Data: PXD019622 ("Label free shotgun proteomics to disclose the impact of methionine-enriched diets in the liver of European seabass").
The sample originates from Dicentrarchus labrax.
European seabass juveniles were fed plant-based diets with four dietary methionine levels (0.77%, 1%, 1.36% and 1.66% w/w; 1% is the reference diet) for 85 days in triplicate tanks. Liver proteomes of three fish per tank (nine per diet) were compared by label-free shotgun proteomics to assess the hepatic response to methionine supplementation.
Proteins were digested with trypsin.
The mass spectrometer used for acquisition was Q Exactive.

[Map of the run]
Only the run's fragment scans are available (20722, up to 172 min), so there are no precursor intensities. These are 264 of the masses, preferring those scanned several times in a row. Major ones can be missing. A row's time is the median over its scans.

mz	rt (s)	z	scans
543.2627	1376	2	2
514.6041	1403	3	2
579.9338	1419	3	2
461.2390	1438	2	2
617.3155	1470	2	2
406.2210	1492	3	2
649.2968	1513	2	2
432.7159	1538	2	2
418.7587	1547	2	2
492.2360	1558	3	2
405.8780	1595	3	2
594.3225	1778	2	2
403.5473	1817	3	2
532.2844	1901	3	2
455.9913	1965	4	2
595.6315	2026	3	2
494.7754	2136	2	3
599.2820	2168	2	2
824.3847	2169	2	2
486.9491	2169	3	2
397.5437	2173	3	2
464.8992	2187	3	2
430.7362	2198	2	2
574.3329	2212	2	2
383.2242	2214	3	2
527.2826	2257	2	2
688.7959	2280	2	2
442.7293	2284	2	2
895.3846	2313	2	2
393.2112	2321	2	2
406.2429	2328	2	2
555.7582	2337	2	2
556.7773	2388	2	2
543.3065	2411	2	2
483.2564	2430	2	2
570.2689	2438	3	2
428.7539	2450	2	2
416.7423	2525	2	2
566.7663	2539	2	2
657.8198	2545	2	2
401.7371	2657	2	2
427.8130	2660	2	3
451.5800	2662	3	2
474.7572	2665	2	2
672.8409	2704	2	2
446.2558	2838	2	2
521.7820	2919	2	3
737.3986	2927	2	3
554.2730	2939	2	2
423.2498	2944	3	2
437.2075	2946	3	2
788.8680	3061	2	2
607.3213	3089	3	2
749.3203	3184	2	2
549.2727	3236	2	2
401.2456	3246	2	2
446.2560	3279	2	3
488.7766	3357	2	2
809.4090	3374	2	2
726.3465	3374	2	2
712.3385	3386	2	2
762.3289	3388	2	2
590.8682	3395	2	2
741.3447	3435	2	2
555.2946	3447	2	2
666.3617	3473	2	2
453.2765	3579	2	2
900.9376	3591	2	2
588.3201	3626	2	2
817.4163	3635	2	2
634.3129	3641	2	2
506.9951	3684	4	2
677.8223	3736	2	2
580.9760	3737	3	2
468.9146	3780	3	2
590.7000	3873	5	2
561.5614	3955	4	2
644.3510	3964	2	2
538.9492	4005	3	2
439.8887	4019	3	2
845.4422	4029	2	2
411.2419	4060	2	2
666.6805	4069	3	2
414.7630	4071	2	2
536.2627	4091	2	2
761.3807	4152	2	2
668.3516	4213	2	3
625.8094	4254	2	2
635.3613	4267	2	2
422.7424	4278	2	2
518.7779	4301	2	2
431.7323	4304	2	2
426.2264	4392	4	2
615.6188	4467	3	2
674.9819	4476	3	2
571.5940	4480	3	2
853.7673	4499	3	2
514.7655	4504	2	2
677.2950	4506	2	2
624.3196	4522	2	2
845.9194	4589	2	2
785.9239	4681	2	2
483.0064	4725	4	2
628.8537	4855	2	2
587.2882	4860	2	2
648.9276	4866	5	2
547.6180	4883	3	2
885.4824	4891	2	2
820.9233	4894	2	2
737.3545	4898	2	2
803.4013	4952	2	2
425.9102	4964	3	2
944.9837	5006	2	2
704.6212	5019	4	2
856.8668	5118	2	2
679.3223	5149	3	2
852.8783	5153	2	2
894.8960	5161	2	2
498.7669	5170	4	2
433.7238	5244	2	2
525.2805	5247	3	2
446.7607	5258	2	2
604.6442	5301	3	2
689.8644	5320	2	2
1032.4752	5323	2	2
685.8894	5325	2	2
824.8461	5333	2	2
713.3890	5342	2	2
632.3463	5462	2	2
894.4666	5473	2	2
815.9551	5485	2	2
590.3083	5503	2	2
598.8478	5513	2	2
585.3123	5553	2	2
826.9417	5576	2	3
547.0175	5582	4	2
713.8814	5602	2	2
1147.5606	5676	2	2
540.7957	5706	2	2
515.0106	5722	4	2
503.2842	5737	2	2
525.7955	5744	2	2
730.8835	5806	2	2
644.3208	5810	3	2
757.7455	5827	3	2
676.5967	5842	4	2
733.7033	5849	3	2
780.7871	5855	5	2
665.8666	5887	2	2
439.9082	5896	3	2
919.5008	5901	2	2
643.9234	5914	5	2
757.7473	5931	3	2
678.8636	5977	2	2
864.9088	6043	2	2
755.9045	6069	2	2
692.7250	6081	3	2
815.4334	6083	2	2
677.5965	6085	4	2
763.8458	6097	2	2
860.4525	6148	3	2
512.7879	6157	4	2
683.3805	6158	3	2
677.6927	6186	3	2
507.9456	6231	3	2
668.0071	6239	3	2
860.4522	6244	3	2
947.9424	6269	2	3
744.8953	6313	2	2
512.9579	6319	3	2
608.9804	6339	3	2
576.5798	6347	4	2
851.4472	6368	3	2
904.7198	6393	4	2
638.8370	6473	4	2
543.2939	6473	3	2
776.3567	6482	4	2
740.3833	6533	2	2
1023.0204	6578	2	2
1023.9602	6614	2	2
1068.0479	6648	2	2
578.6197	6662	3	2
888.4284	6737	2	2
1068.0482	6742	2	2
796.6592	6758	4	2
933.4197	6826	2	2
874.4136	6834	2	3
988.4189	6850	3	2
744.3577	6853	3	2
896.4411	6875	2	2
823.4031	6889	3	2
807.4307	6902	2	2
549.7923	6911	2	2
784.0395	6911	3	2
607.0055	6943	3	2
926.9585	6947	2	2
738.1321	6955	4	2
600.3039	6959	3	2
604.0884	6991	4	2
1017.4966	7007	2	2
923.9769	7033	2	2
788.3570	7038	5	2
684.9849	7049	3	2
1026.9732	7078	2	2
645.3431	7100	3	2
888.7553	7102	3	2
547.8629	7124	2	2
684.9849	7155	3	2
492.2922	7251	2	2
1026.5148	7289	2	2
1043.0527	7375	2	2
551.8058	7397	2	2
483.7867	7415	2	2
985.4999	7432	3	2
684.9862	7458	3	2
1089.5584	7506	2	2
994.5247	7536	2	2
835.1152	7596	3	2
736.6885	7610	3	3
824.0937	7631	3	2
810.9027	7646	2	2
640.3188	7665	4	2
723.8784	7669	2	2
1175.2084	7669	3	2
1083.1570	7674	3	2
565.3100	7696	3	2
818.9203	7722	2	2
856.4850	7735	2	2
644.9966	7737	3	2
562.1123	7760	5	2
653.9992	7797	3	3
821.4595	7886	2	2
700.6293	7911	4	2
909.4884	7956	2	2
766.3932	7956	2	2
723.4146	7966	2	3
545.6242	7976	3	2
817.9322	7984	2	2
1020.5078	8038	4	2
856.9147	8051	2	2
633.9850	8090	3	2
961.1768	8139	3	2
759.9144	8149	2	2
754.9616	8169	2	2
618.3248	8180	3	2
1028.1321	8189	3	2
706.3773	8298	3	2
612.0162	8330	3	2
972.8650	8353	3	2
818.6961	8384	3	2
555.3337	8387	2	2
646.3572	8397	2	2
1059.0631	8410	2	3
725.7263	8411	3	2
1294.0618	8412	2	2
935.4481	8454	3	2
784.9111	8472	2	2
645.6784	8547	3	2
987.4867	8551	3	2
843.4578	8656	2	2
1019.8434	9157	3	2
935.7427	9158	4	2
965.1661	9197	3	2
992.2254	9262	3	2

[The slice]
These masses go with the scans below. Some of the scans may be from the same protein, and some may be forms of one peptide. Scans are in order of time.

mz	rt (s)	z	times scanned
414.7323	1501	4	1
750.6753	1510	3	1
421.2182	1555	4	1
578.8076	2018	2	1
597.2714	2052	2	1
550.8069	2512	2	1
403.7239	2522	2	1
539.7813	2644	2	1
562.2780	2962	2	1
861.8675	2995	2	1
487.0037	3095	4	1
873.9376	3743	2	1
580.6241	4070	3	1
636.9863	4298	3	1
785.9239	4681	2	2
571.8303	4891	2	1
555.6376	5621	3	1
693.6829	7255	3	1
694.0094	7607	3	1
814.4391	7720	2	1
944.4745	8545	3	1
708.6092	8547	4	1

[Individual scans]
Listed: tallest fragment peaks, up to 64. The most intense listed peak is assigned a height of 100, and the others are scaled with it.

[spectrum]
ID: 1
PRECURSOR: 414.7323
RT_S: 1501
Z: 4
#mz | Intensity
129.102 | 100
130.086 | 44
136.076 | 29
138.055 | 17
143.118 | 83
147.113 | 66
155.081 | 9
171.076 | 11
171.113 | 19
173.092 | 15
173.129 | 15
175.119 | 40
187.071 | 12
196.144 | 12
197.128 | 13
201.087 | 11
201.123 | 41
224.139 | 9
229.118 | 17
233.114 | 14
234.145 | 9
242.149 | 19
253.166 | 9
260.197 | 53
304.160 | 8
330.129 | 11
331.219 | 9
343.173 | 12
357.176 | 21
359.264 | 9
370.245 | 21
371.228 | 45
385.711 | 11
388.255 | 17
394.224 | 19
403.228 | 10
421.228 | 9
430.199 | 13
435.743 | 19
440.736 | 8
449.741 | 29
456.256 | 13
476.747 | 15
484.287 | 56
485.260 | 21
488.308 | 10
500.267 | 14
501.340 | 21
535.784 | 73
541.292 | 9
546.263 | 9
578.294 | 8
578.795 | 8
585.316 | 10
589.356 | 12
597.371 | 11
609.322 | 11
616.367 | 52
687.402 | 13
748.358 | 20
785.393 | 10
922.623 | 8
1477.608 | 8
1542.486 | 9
Likeliest peptide: LKDREQQAADLQLK
Confidence in the match: almost certain, 99%
Protein: Early endosome antigen 1 (eea1, A0A8C4NWS6)
Peak assignments:
  147.113 y1
  260.197 y2
  388.255 y3
  501.340 y4
  616.367 y5
  687.402 y6
  385.711 b6++
  449.741 b7++
  485.260 b8++
  578.294 b10++
  129.102 y1-H2O
  130.086 y1-NH3
  370.245 y3-H2O
  371.228 y3-NH3
  440.736 b7-H2O++
  476.747 b8-NH3++
  357.176 int(DLQ)
  578.795 b10++ isotope

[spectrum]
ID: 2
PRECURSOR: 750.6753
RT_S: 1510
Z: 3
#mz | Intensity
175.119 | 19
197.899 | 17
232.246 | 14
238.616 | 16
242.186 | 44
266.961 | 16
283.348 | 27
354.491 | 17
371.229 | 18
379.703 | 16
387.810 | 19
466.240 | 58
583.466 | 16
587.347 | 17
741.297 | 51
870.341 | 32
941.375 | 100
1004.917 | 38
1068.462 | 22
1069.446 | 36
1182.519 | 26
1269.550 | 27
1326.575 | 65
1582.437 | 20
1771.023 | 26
Likeliest peptide: LKEAEESHGSLQAEC[Carbamidomethyl]DQYR
Confidence in the match: almost certain, 99%
Protein: Ribosome binding protein 1a (A0A8C4D7X6)
Peak assignments:
  175.119 y1
  466.240 y3
  741.297 y5
  870.341 y6
  941.375 y7
  1182.519 y9
  1269.550 y10
  1326.575 y11
  1004.917 y17++
  242.186 b2
  371.229 b3

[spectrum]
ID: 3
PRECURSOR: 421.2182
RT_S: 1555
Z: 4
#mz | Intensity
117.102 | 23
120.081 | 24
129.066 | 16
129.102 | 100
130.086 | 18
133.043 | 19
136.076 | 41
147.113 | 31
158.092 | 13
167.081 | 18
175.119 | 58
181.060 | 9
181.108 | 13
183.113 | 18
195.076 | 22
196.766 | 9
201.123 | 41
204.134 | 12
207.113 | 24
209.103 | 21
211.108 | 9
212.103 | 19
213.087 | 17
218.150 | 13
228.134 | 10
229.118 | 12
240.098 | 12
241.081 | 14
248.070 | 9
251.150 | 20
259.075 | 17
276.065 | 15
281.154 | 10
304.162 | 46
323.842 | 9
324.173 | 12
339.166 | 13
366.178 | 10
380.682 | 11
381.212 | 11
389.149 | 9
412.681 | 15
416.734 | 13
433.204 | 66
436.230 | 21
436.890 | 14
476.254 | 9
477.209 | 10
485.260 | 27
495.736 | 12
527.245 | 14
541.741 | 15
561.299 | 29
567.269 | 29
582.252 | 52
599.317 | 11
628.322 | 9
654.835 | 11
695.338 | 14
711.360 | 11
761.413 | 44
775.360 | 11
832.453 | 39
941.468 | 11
Likeliest peptide: QEVQDLHASLKEER
Confidence in the match: almost certain, 99%
Protein: Early endosome antigen 1 (eea1, A0A8C4NWS6)
Peak assignments:
  175.119 y1
  304.162 y2
  433.204 y3
  561.299 y4
  281.154 y4++
  761.413 y6
  381.212 y6++
  832.453 y7
  416.734 y7++
  485.260 y8++
  323.842 y8+++
  599.317 y10++
  158.092 y1-NH3
  476.254 y8-H2O++
  654.835 y11-NH3++
  240.098 b2-H2O
  241.081 b2-NH3
  339.166 b3-H2O
  582.252 b5-H2O
  695.338 b6-H2O
  495.736 b9-H2O++
  366.178 int(DLH)

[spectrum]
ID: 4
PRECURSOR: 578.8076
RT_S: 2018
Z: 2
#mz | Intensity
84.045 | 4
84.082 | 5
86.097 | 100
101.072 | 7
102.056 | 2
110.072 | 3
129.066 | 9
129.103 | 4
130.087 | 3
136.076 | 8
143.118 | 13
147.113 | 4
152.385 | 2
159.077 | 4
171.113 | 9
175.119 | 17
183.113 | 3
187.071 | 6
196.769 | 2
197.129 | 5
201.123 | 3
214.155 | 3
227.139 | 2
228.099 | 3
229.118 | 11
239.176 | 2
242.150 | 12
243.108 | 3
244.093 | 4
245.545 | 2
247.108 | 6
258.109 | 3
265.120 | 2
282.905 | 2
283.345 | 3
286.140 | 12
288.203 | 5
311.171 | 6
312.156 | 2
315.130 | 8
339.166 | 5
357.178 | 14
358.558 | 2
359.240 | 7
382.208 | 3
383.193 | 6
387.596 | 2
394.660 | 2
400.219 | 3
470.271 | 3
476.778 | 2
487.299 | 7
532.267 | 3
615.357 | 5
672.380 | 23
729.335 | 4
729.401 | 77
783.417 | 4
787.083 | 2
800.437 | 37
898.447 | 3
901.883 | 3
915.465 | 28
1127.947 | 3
Likeliest peptide: AGLDAGGQQALR
Confidence in the match: almost certain, 99%
Protein: Myoglobin (mb, A0A8C4ER11)
Peak assignments:
  175.119 y1
  288.203 y2
  359.240 y3
  487.299 y4
  615.357 y5
  672.380 y6
  729.401 y7
  800.437 y8
  915.465 y9
  129.066 b2
  242.150 b3
  357.178 b4
  470.271 y4-NH3
  783.417 y8-NH3
  898.447 y9-NH3
  339.166 b4-H2O
  101.072 a2
  214.155 a3
  143.118 int(GL-CO)
  159.077 int(DA-CO)
  171.113 int(GL)
  187.071 int(DA)
  201.123 int(LD-CO)
  229.118 int(LD)
  243.108 int(GGQ)
  244.093 int(DAG)
  286.140 int(GLD)
  84.045 imm(Q-NH3)
  86.097 imm(L/I)

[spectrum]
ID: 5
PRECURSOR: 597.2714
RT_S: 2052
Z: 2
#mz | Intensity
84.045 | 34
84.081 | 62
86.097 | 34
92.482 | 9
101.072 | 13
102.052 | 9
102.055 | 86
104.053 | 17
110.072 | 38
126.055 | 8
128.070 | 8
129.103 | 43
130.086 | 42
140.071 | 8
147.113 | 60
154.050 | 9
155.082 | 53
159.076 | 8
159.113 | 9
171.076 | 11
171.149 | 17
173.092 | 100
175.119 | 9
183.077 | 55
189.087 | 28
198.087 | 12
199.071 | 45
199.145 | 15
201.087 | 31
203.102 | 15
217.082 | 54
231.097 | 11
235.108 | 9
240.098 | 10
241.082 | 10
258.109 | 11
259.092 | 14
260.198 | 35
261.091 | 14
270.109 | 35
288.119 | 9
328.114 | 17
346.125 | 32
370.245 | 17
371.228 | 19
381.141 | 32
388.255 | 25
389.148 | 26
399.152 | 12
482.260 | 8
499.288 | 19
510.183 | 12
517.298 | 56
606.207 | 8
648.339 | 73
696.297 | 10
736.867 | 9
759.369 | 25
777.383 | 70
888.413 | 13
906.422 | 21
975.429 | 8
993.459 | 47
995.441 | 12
Likeliest peptide: EASEEMEQLK
Confidence in the match: almost certain, 99%
Protein: Ribosome binding protein 1a (A0A8C4D7X6)
Peak assignments:
  147.113 y1
  260.198 y2
  388.255 y3
  517.298 y4
  648.339 y5
  777.383 y6
  906.422 y7
  993.459 y8
  201.087 b2
  288.119 b3
  129.103 y1-H2O
  130.086 y1-NH3
  370.245 y3-H2O
  371.228 y3-NH3
  499.288 y4-H2O
  759.369 y6-H2O
  888.413 y7-H2O
  183.077 b2-H2O
  270.109 b3-H2O
  399.152 b4-H2O
  102.055 a1
  173.092 a2
  159.076 int(AS)
  189.087 int(SE-CO)
  199.071 int(SE-H2O)
  217.082 int(SE)
  231.097 int(EE-CO)
  240.098 int(EQ-H2O)
  241.082 int(EE-H2O)
  258.109 int(EQ)
  259.092 int(EE)
  261.091 int(EM)
  328.114 int(SEE-H2O)
  346.125 int(SEE)
  389.148 int(MEQ)
  84.045 imm(E-H2O)
  84.081 imm(K-NH3)
  86.097 imm(L/I)
  101.072 imm(Q)
  104.053 imm(M)

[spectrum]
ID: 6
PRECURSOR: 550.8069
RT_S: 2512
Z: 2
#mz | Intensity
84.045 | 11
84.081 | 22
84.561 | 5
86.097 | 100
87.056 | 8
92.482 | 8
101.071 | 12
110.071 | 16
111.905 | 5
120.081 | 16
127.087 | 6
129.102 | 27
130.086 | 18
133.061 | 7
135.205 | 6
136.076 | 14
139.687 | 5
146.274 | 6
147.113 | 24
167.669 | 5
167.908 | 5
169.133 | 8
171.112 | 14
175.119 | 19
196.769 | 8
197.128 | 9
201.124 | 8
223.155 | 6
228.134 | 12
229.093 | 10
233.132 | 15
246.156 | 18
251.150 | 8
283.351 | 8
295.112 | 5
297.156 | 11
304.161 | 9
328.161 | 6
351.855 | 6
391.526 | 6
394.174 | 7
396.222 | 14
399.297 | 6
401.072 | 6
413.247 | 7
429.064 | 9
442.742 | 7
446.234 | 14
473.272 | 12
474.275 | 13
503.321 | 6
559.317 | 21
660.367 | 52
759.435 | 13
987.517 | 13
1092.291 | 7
Likeliest peptide: LGGNVTLAEAR
Confidence in the match: almost certain, 99%
Protein: Epithelial stromal interaction 1 (epsti1, A0A8P4GIY3)
Peak assignments:
  175.119 y1
  246.156 y2
  446.234 y4
  559.317 y5
  660.367 y6
  759.435 y7
  987.517 y10
  171.112 b2
  228.134 b3
  229.093 int(GGN)
  328.161 int(GGNV)
  84.045 imm(E-H2O)
  86.097 imm(L/I)
  87.056 imm(N)

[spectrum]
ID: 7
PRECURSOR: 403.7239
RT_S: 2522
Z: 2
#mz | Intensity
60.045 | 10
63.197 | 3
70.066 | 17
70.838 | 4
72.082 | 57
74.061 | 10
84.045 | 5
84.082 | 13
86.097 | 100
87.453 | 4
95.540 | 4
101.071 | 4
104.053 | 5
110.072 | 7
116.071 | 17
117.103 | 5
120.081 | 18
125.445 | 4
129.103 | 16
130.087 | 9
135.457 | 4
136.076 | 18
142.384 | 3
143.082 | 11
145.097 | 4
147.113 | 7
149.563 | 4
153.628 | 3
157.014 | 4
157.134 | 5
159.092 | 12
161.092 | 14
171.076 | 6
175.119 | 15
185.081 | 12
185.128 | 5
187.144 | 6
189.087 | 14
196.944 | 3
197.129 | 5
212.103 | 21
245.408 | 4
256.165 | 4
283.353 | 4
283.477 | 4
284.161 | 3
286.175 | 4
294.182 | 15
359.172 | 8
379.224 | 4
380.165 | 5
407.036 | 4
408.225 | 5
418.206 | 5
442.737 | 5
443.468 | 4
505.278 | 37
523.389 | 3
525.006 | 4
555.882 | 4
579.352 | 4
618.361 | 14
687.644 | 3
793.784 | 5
Likeliest peptide: STLPNFK
Confidence in the match: almost certain, 99%
Protein: PX domain-containing protein (A0A8P4GFU0)
Peak assignments:
  147.113 y1
  294.182 y2
  408.225 y3
  505.278 y4
  618.361 y5
  189.087 b2
  129.103 y1-H2O
  130.087 y1-NH3
  171.076 b2-H2O
  284.161 b3-H2O
  60.045 a1
  161.092 a2
  212.103 int(PN)
  359.172 int(PNF)
  70.066 imm(P)
  74.061 imm(T)
  84.082 imm(K-NH3)
  86.097 imm(L/I)
  120.081 imm(F)

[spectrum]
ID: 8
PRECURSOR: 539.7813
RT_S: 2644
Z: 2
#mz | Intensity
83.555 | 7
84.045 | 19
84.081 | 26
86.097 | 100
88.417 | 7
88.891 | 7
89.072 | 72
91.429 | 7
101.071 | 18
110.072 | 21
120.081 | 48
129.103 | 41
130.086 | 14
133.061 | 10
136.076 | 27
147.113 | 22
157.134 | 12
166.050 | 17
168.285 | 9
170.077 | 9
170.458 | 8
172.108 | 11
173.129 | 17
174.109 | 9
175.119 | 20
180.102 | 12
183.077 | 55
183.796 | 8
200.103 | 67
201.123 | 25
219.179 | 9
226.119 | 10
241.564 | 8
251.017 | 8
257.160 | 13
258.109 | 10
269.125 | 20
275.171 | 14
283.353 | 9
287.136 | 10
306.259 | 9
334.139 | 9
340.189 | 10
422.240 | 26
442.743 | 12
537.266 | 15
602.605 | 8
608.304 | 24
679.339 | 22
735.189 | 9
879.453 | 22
Likeliest peptide: AQSLAADFQK
Confidence in the match: almost certain, 99%
Protein: Early endosome antigen 1 (eea1, A0A8C4NWS6)
Peak assignments:
  147.113 y1
  275.171 y2
  422.240 y3
  537.266 y4
  608.304 y5
  679.339 y6
  879.453 y8
  200.103 b2
  287.136 b3
  129.103 y1-H2O
  130.086 y1-NH3
  257.160 y2-H2O
  183.077 b2-NH3
  269.125 b3-H2O
  172.108 a2
  173.129 int(SL-CO)
  201.123 int(SL)
  258.109 int(AAD)
  334.139 int(ADF)
  84.045 imm(Q-NH3)
  84.081 imm(K-NH3)
  86.097 imm(L/I)
  101.071 imm(Q)
  120.081 imm(F)

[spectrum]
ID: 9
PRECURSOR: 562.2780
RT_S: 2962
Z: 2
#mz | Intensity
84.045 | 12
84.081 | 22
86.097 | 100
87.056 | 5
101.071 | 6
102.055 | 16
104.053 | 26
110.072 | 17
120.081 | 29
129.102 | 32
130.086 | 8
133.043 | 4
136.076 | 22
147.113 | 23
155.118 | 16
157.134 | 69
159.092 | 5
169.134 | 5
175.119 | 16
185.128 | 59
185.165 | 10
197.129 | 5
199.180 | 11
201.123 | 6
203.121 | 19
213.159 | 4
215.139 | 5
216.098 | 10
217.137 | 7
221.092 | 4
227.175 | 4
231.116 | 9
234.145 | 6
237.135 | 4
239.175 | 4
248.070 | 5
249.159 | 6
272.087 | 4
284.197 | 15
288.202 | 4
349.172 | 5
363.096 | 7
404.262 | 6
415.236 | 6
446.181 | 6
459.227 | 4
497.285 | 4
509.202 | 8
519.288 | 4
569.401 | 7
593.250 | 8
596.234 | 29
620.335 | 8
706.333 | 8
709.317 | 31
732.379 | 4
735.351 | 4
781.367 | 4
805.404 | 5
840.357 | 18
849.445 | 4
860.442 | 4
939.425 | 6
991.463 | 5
Likeliest peptide: AIVMISC[Carbamidomethyl]DSK
Confidence in the match: almost certain, 99%
Protein: Cation-dependent mannose-6-phosphate receptor (m6pr, A0A8C4DCB7)
Peak assignments:
  147.113 y1
  234.145 y2
  349.172 y3
  509.202 y4
  596.234 y5
  709.317 y6
  840.357 y7
  939.425 y8
  185.128 b2
  284.197 b3
  415.236 b4
  129.102 y1-H2O
  130.086 y1-NH3
  157.134 a2
  185.165 int(IV-CO)
  201.123 int(IS)
  203.121 int(VM-CO)
  213.159 int(IV)
  231.116 int(VM)
  248.070 int(SC[Carbamidomethyl])
  363.096 int(SC[Carbamidomethyl]D)
  84.081 imm(K-NH3)
  86.097 imm(L/I)
  104.053 imm(M)
  133.043 imm(C(cam))
Probably co-isolated: RC[Carbamidomethyl]EFIMEVTDKTR (3+, m/z 562.28): y1 175.119, y3 404.262, b3 446.181, y4 519.288, b4 593.250, y5 620.335, b5 706.333

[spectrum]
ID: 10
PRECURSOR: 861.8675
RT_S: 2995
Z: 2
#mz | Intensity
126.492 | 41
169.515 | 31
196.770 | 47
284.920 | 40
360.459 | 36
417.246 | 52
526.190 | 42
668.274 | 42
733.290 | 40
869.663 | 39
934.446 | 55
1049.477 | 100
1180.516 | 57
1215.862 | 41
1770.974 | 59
Likeliest peptide: QNDGQMDSEDSVLER
Confidence in the match: highly likely, 90%
Protein: Early endosome antigen 1 (eea1, A0A8C4NWS6)
Peak assignments:
  417.246 y3
  934.446 y8
  1049.477 y9
  1180.516 y10
  526.190 b5-NH3

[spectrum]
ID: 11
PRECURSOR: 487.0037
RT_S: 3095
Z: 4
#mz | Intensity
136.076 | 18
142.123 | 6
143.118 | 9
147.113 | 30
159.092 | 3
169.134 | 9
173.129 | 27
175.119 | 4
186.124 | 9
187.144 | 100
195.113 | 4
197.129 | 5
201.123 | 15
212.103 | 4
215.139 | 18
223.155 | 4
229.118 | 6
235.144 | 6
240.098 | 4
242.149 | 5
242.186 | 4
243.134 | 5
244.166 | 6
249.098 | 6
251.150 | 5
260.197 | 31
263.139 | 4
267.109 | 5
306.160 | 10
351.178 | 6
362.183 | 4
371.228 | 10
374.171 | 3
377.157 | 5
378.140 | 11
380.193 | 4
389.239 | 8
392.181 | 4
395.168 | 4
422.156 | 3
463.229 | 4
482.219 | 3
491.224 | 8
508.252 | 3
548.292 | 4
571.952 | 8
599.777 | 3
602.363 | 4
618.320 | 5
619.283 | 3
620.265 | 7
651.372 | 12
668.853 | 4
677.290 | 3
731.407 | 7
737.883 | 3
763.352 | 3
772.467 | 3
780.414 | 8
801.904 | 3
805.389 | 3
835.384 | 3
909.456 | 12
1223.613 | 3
Likeliest peptide: TLQEHLEGKEEYVELK
Confidence in the match: almost certain, 99%
Protein: Ribosome binding protein 1a (A0A8C4D7X6)
Peak assignments:
  147.113 y1
  260.197 y2
  389.239 y3
  651.372 y5
  780.414 y6
  909.456 y7
  1223.613 y10
  668.853 y11++
  801.904 y13++
  215.139 b2
  242.186 y2-H2O
  371.228 y3-H2O
  197.129 b2-H2O
  187.144 a2
  186.124 int(GK)
  201.123 int(VE-CO)
  223.155 int(HL-CO)
  229.118 int(VE)
  235.144 int(YV-CO)
  242.149 int(LQ)
  243.134 int(LE)
  249.098 int(EH-H2O)
  251.150 int(HL)
  263.139 int(YV)
  267.109 int(EH)
  362.183 int(EHL-H2O)
  374.171 int(EYV-H2O)
  377.157 int(QEH-H2O)
  380.193 int(EHL)
  392.181 int(EYV)
  395.168 int(QEH)
  422.156 int(EEY)
  508.252 int(LQEH)
  136.076 imm(Y)

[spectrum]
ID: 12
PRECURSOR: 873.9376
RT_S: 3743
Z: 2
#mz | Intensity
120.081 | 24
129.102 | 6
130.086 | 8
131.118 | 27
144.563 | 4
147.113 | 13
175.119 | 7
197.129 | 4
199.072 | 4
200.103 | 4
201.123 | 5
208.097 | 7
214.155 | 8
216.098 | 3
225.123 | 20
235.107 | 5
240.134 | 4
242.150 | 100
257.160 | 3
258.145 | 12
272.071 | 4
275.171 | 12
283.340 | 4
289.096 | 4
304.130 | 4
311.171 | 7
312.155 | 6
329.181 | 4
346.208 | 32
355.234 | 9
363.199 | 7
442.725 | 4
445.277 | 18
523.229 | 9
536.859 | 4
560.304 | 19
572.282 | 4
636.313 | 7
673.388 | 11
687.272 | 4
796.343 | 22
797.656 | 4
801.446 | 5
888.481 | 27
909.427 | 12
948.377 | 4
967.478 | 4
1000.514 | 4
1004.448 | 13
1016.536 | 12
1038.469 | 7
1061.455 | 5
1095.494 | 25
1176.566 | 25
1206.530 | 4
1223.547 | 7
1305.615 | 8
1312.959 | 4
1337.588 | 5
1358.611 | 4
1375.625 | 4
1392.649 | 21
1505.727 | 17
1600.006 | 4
Likeliest peptide: LQLSEC[Carbamidomethyl]QSQLDVAQK
Confidence in the match: almost certain, 99%
Protein: Ribosome binding protein 1a (A0A8C4D7X6)
Peak assignments:
  147.113 y1
  275.171 y2
  346.208 y3
  445.277 y4
  560.304 y5
  673.388 y6
  801.446 y7
  888.481 y8
  1016.536 y9
  1176.566 y10
  1305.615 y11
  1392.649 y12
  1505.727 y13
  242.150 b2
  355.234 b3
  129.102 y1-H2O
  130.086 y1-NH3
  257.160 y2-H2O
  258.145 y2-NH3
  329.181 y3-NH3
  1375.625 y12-NH3
  225.123 b2-NH3
  214.155 a2
  200.103 int(AQ)
  201.123 int(LS)
  216.098 int(QS)
  289.096 int(C[Carbamidomethyl]Q)

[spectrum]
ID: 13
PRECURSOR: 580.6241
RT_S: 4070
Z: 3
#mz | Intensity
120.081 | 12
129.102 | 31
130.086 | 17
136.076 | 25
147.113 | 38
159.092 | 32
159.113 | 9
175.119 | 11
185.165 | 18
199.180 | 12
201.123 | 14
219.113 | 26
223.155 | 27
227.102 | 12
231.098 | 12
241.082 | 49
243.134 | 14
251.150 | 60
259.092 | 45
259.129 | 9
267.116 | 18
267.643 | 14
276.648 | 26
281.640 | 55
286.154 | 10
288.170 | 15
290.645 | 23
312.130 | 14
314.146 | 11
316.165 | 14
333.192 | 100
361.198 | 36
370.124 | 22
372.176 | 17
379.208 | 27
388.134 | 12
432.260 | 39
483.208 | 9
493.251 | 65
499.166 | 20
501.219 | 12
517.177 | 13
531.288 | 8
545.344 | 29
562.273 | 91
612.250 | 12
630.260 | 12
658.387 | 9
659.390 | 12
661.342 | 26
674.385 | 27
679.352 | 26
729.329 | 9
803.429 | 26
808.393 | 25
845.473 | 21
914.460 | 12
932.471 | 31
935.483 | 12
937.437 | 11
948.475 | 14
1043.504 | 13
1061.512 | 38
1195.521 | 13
Likeliest peptide: HLQNSVEEEELVWK
Confidence in the match: almost certain, 99%
Protein: Ribosome binding protein 1a (A0A8C4D7X6)
Peak assignments:
  147.113 y1
  333.192 y2
  432.260 y3
  545.344 y4
  674.385 y5
  803.429 y6
  932.471 y7
  1061.512 y8
  251.150 b2
  379.208 b3
  493.251 b4
  290.645 b5++
  679.352 b6
  808.393 b7
  937.437 b8
  1195.521 b10
  129.102 y1-H2O
  130.086 y1-NH3
  316.165 y2-NH3
  914.460 y7-H2O
  1043.504 y8-H2O
  361.198 b3-H2O
  562.273 b5-H2O
  281.640 b5-H2O++
  661.342 b6-H2O
  223.155 a2
  231.098 int(EE-CO)
  241.082 int(EE-H2O)
  243.134 int(EL)
  259.092 int(EE)
  286.154 int(VW)
  370.124 int(EEE-H2O)
  372.176 int(EEL)
  388.134 int(EEE)
  501.219 int(EEEL)
  517.177 int(EEEE)
  159.092 imm(W)

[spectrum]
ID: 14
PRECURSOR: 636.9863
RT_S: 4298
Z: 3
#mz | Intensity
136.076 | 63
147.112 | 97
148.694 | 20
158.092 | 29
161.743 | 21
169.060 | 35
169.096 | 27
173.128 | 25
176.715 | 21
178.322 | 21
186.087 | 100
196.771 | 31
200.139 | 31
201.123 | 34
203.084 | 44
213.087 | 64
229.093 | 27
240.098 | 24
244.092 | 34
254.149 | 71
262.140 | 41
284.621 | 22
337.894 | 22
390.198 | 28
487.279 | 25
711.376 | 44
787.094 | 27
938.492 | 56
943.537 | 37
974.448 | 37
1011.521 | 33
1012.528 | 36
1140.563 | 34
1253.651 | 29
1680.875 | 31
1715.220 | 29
Likeliest peptide: ANLENNLETAQHALQDK
Confidence in the match: almost certain, 99%
Protein: Early endosome antigen 1 (eea1, A0A8C4NWS6)
Peak assignments:
  147.112 y1
  262.140 y2
  390.198 y3
  711.376 y6
  1011.521 y9
  1140.563 y10
  1253.651 y11
  186.087 b2
  169.060 b2-NH3
  158.092 a2
  1012.528 y9 isotope

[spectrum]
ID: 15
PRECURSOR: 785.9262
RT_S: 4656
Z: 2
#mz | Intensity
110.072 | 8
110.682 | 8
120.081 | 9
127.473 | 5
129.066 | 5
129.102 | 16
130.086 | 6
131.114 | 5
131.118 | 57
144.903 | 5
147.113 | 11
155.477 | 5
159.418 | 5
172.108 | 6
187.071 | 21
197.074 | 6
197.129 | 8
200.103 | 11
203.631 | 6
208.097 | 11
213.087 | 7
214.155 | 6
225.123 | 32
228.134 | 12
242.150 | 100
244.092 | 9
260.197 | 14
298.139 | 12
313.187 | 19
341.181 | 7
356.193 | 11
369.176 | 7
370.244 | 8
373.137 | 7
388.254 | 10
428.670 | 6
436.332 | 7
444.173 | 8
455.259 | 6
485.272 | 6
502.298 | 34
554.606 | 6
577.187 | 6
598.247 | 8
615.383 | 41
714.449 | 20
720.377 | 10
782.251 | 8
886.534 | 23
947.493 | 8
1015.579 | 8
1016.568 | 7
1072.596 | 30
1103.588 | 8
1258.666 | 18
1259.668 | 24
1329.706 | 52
Likeliest peptide: IQAGEGETAVLNQLK
Confidence in the match: almost certain, 99%
Protein: Early endosome antigen 1 (eea1, A0A8C4NWS6)
Peak assignments:
  147.113 y1
  260.197 y2
  388.254 y3
  502.298 y4
  615.383 y5
  714.449 y6
  886.534 y8
  1015.579 y9
  1072.596 y10
  1258.666 y12
  1329.706 y13
  242.150 b2
  313.187 b3
  129.102 y1-H2O
  130.086 y1-NH3
  370.244 y3-H2O
  485.272 y4-NH3
  720.377 y14-H2O++
  225.123 b2-NH3
  214.155 a2
  129.066 int(AG)
  172.108 int(QA-CO)
  187.071 int(GE)
  200.103 int(QA)
  228.134 int(LN)
  244.092 int(GEG)
  356.193 int(LNQ)
  373.137 int(GEGE)
  455.259 int(VLNQ)
  1259.668 y12 isotope

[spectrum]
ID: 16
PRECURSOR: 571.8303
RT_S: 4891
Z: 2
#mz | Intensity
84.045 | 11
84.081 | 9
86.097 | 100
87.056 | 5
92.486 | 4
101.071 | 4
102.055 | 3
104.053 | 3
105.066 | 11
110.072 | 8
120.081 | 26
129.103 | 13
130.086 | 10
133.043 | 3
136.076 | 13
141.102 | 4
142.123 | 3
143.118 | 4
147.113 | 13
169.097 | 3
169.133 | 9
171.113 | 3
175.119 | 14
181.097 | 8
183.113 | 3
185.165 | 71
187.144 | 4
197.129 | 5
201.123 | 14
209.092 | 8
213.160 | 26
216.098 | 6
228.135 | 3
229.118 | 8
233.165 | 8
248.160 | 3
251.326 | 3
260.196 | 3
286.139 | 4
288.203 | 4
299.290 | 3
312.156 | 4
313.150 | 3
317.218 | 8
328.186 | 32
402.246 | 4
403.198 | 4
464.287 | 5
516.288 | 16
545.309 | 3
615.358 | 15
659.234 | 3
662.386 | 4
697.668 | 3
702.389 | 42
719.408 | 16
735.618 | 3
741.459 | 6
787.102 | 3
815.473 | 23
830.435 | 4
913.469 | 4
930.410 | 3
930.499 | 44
Likeliest peptide: VLDLSVNNLR
Confidence in the match: almost certain, 99%
Protein: Leucine rich repeat containing 47 (lrrc47, A0A8C4E8M6)
Peak assignments:
  175.119 y1
  288.203 y2
  402.246 y3
  516.288 y4
  615.358 y5
  702.389 y6
  815.473 y7
  930.499 y8
  213.160 b2
  328.186 b3
  913.469 y8-NH3
  185.165 a2
  183.113 int(LS-H2O)
  201.123 int(LS)
  228.135 int(NL)
  229.118 int(LD)
  86.097 imm(L/I)
  87.056 imm(N)

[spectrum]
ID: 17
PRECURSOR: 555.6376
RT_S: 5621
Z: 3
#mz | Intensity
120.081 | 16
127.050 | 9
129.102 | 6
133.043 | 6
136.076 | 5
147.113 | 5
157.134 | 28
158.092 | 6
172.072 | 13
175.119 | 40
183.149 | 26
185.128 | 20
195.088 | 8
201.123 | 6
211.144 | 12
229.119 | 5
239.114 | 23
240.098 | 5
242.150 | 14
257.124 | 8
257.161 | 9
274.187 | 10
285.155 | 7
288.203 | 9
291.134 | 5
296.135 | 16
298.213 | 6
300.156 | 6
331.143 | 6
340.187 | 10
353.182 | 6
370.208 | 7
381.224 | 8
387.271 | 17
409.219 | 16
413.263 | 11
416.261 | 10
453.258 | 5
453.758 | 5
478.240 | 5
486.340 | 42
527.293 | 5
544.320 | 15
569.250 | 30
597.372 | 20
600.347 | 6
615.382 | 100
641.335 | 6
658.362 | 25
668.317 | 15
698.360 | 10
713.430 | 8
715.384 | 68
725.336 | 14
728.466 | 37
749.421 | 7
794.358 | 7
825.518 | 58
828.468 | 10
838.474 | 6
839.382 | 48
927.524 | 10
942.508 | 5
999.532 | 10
Likeliest peptide: unassigned

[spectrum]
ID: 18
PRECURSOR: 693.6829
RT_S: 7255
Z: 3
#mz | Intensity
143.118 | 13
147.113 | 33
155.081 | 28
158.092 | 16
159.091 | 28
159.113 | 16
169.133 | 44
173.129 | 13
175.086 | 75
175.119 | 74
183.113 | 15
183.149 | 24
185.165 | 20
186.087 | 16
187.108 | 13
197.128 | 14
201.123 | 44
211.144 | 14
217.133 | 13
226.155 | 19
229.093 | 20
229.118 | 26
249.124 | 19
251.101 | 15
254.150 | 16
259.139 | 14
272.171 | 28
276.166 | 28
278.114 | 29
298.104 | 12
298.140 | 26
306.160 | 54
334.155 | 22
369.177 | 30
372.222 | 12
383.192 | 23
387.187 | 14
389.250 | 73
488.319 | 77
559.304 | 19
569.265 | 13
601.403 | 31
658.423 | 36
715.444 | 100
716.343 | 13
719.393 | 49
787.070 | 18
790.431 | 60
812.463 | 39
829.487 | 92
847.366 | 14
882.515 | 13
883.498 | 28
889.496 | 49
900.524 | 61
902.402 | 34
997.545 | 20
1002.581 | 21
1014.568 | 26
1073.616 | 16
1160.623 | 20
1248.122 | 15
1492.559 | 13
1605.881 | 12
Likeliest peptide: FWGPVEADYNANGGLVLTR
Confidence in the match: almost certain, 99%
Protein: Myoglobin (mb, A0A8C4ER11)
Peak assignments:
  175.119 y1
  276.166 y2
  389.250 y3
  488.319 y4
  601.403 y5
  658.423 y6
  715.444 y7
  829.487 y8
  900.524 y9
  1014.568 y10
  334.155 b2
  716.343 b6
  902.402 b8
  158.092 y1-NH3
  259.139 y2-NH3
  372.222 y3-NH3
  812.463 y8-NH3
  882.515 y9-H2O
  883.498 y9-NH3
  997.545 y10-NH3
  306.160 a2
  155.081 int(GP)
  169.133 int(PV-CO)
  186.087 int(NA)
  197.128 int(PV)
  201.123 int(VE-CO)
  229.093 int(NGG)
  229.118 int(VE)
  254.150 int(GPV)
  278.114 int(YN)
  383.192 int(GPVE)
  159.091 imm(W)

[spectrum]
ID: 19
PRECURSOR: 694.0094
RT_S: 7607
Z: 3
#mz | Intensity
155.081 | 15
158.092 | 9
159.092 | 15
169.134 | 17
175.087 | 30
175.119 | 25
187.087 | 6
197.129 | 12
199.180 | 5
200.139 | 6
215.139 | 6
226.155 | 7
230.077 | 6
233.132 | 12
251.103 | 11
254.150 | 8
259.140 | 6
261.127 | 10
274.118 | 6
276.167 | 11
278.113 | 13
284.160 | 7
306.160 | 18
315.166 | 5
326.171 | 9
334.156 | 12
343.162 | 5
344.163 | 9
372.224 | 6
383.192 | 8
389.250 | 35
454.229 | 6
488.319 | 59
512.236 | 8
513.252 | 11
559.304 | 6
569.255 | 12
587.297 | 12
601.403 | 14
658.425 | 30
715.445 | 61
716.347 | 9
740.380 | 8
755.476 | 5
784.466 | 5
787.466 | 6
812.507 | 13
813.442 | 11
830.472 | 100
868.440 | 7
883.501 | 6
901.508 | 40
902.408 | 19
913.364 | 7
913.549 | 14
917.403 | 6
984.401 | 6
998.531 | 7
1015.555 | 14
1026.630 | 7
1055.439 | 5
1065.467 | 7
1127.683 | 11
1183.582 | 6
Compared with scan 18, the neutral mass is about 0.98 Da heavier. Recurring here: that scan's b8, y1, y2, y3, y4, y5, y6 and y7. Moved by the same mass: scan 18's y8 to 830.472, y9 to 901.508, y10 to 1015.555.
Likeliest peptide: FWGPVEADYNAN[Deamidated]GGLVLTR
Confidence in the match: almost certain, 99%
Protein: Myoglobin (mb, A0A8C4ER11)
Peak assignments:
  175.119 y1
  276.167 y2
  389.250 y3
  488.319 y4
  601.403 y5
  658.425 y6
  715.445 y7
  830.472 y8
  901.508 y9
  1015.555 y10
  334.156 b2
  587.297 b5
  716.347 b6
  902.408 b8
  1065.467 b9
  158.092 y1-NH3
  259.140 y2-NH3
  372.224 y3-NH3
  813.442 y8-NH3
  883.501 y9-H2O
  998.531 y10-NH3
  306.160 a2
  559.304 a5
  155.081 int(GP)
  169.134 int(PV-CO)
  197.129 int(PV)
  215.139 int(LT)
  230.077 int(N[Deamidated]GG)
  254.150 int(GPV)
  278.113 int(YN)
  326.171 int(PVE)
  343.162 int(N[Deamidated]GGL)
  383.192 int(GPVE)
  512.236 int(PVEAD)
  159.092 imm(W)

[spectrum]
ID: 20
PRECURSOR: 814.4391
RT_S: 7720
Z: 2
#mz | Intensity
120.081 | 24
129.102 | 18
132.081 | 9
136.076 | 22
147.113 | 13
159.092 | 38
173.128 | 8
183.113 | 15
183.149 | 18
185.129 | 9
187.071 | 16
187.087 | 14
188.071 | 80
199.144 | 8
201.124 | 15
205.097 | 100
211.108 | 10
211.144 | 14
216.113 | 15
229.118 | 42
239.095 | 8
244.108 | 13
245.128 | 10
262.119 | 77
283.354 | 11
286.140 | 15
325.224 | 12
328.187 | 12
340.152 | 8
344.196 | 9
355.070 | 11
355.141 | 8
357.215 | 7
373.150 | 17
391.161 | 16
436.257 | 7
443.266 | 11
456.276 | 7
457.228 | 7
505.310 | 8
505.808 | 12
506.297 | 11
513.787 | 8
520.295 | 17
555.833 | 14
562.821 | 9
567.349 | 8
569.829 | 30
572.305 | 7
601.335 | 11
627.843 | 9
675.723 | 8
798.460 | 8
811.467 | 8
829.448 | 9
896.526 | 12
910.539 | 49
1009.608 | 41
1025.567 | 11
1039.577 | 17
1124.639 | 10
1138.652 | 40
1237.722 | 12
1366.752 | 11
Likeliest peptide: IPVKEPFVVEVEGW
Confidence in the match: almost certain, 99%
Protein: Peptidyl-prolyl cis-trans isomerase (ppic, A0A8P4GAT6)
Peak assignments:
  205.097 y1
  262.119 y2
  391.161 y3
  211.144 b2
  567.349 b5
  811.467 b7
  910.539 b8
  1009.608 b9
  505.310 b9++
  1138.652 b10
  569.829 b10++
  1237.722 b11
  1366.752 b12
  187.087 y1-H2O
  244.108 y2-H2O
  373.150 y3-H2O
  183.149 a2
  187.071 int(EG)
  199.144 int(VV)
  201.124 int(VE-CO)
  211.108 int(VE-H2O)
  229.118 int(VE)
  245.128 int(PF)
  286.140 int(VEG)
  325.224 int(PVK)
  328.187 int(VVE)
  344.196 int(PFV)
  357.215 int(VKE)
  443.266 int(PFVV)
  457.228 int(VEVE)
  572.305 int(PFVVE)
  120.081 imm(F)
  159.092 imm(W)

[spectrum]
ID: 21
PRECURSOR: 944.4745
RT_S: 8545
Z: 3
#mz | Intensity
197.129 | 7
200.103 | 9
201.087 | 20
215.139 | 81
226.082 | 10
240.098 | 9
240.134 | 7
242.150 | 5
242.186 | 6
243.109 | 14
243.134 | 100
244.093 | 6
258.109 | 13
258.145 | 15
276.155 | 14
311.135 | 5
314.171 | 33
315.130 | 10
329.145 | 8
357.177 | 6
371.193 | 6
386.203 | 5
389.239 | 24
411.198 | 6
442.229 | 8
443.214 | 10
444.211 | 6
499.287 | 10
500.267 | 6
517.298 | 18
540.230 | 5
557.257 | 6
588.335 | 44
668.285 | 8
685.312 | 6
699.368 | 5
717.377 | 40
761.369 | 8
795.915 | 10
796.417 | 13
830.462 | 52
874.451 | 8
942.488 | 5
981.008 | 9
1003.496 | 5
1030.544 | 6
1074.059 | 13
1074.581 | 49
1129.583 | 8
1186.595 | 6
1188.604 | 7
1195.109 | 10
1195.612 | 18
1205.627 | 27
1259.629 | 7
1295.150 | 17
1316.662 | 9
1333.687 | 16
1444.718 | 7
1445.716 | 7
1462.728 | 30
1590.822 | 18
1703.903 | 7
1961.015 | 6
Likeliest peptide: LEAENQSVEQLKEQMMLLEAQLEK
Confidence in the match: almost certain, 99%
Protein: Ribosome binding protein 1a (A0A8C4D7X6)
Peak assignments:
  276.155 y2
  389.239 y3
  517.298 y4
  588.335 y5
  717.377 y6
  830.462 y7
  1074.581 y9
  1205.627 y10
  1333.687 y11
  1462.728 y12
  1590.822 y13
  795.915 y13++
  1703.903 y14
  1961.015 y16
  981.008 y16++
  1030.544 y17++
  1074.059 y18++
  1195.109 y20++
  1259.629 y21++
  1295.150 y22++
  243.134 b2
  314.171 b3
  443.214 b4
  557.257 b5
  685.312 b6
  258.145 y2-H2O
  499.287 y4-H2O
  500.267 y4-NH3
  699.368 y6-H2O
  1188.604 y10-NH3
  1316.662 y11-NH3
  1444.718 y12-H2O
  1129.583 y19-NH3++
  1186.595 y20-NH3++
  540.230 b5-NH3
  668.285 b6-NH3
  215.139 a2
  200.103 int(AQ)
  201.087 int(EA)
  226.082 int(EN-H2O)
  240.098 int(EQ-H2O)
  242.150 int(QL)
  242.186 int(LK)
  243.109 int(NQ)
  244.093 int(EN)
  258.109 int(EQ)
  311.135 int(EAQ-H2O)
  315.130 int(AEN)
  329.145 int(EAQ)
  357.177 int(VEQ)
  371.193 int(EQL)
  386.203 int(KEQ)
  442.229 int(LEAQ)
  444.211 int(QSVE)
  796.417 y13++ isotope
  1195.612 y20++ isotope
  1445.716 y12-H2O isotope

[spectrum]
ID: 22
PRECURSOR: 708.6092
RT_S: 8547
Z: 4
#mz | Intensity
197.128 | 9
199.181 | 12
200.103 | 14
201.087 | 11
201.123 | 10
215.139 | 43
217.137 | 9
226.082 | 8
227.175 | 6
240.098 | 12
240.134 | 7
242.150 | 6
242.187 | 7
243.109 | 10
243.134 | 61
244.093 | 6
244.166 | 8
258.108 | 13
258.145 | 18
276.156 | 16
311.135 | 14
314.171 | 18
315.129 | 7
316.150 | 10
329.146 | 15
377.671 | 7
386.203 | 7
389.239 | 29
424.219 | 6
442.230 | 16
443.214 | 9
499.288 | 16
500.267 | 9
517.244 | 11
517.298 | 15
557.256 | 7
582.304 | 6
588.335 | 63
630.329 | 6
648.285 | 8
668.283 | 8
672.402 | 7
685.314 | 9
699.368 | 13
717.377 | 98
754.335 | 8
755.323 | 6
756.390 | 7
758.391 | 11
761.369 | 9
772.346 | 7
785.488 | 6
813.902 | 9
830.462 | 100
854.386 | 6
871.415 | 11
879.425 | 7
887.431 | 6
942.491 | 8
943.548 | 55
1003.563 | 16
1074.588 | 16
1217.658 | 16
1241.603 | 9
Same neutral mass as scan 21, at another charge and at about the same time. Shared peaks include that scan's b6, y2, y3, y4, y5, y6, y7 and y9.
Likeliest peptide: LEAENQSVEQLKEQMMLLEAQLEK
Confidence in the match: almost certain, 99%
Protein: Ribosome binding protein 1a (A0A8C4D7X6)
Peak assignments:
  276.156 y2
  389.239 y3
  517.298 y4
  588.335 y5
  717.377 y6
  830.462 y7
  943.548 y8
  1074.588 y9
  243.134 b2
  314.171 b3
  443.214 b4
  557.256 b5
  685.314 b6
  772.346 b7
  871.415 b8
  1241.603 b11
  813.902 b14++
  879.425 b15++
  258.145 y2-H2O
  499.288 y4-H2O
  500.267 y4-NH3
  699.368 y6-H2O
  668.283 b6-NH3
  754.335 b7-H2O
  755.323 b7-NH3
  854.386 b8-NH3
  215.139 a2
  199.181 int(LL-CO)
  200.103 int(AQ)
  201.087 int(EA)
  226.082 int(EN-H2O)
  227.175 int(LL)
  240.098 int(EQ-H2O)
  242.150 int(QL)
  242.187 int(LK)
  243.109 int(NQ)
  244.093 int(EN)
  258.108 int(EQ)
  311.135 int(EAQ-H2O)
  315.129 int(AEN)
  316.150 int(SVE)
  329.146 int(EAQ)
  386.203 int(KEQ)
  442.230 int(LEAQ)
  517.244 int(KEQM)

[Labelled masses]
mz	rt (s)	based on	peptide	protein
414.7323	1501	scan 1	LKDREQQAADLQLK	eea1
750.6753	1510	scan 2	LKEAEESHGSLQAEC[Carbamidomethyl]DQYR	Ribosome binding protein 1a (A0A8C4D7X6)
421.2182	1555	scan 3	QEVQDLHASLKEER	eea1
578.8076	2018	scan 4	AGLDAGGQQALR	Myoglobin (A0A8C4ER11)
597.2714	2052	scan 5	EASEEMEQLK	Ribosome binding protein 1a (A0A8C4D7X6)
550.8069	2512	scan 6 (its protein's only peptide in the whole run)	LGGNVTLAEAR	epsti1 (rests on one peptide)
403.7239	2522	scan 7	STLPNFK	PX domain-containing protein (A0A8P4GFU0)
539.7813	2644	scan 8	AQSLAADFQK	eea1
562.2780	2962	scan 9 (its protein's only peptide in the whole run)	AIVMISC[Carbamidomethyl]DSK	m6pr (rests on one peptide)
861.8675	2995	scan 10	QNDGQMDSEDSVLER	eea1
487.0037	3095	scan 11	TLQEHLEGKEEYVELK	Ribosome binding protein 1a (A0A8C4D7X6)
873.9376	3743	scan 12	LQLSEC[Carbamidomethyl]QSQLDVAQK	Ribosome binding protein 1a (A0A8C4D7X6)
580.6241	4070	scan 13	HLQNSVEEEELVWK	Ribosome binding protein 1a (A0A8C4D7X6)
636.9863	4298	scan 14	ANLENNLETAQHALQDK	eea1
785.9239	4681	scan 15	IQAGEGETAVLNQLK	eea1
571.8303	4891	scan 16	VLDLSVNNLR	lrrc47
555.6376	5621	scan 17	unlabelled	-
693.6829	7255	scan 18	FWGPVEADYNANGGLVLTR	Myoglobin (A0A8C4ER11)
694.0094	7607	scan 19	FWGPVEADYNAN[Deamidated]GGLVLTR	Myoglobin (A0A8C4ER11)
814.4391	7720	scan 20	IPVKEPFVVEVEGW	ppic
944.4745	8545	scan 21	LEAENQSVEQLKEQMMLLEAQLEK	Ribosome binding protein 1a (A0A8C4D7X6)
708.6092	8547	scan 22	LEAENQSVEQLKEQMMLLEAQLEK	Ribosome binding protein 1a (A0A8C4D7X6)

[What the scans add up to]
- Scans 1, 3, 8, 10, 14 and 15: 6 peptides of Early endosome antigen 1 (eea1, A0A8C4NWS6). These scans cover residues 80-93, 112-126, 437-450, 542-556, 652-668 and 823-832 of its 1400 residues.
- Scans 2, 5, 11, 12, 13, 21 and 22: 6 peptides of Ribosome binding protein 1a (A0A8C4D7X6). These scans cover residues 875-893, 905-918, 938-961, 967-991 and 1099-1114 of its 1119 residues.
- Scans 4, 18 and 19: 2 peptides of Myoglobin (mb, A0A8C4ER11). These scans cover residues 10-28 and 115-126 of its 147 residues.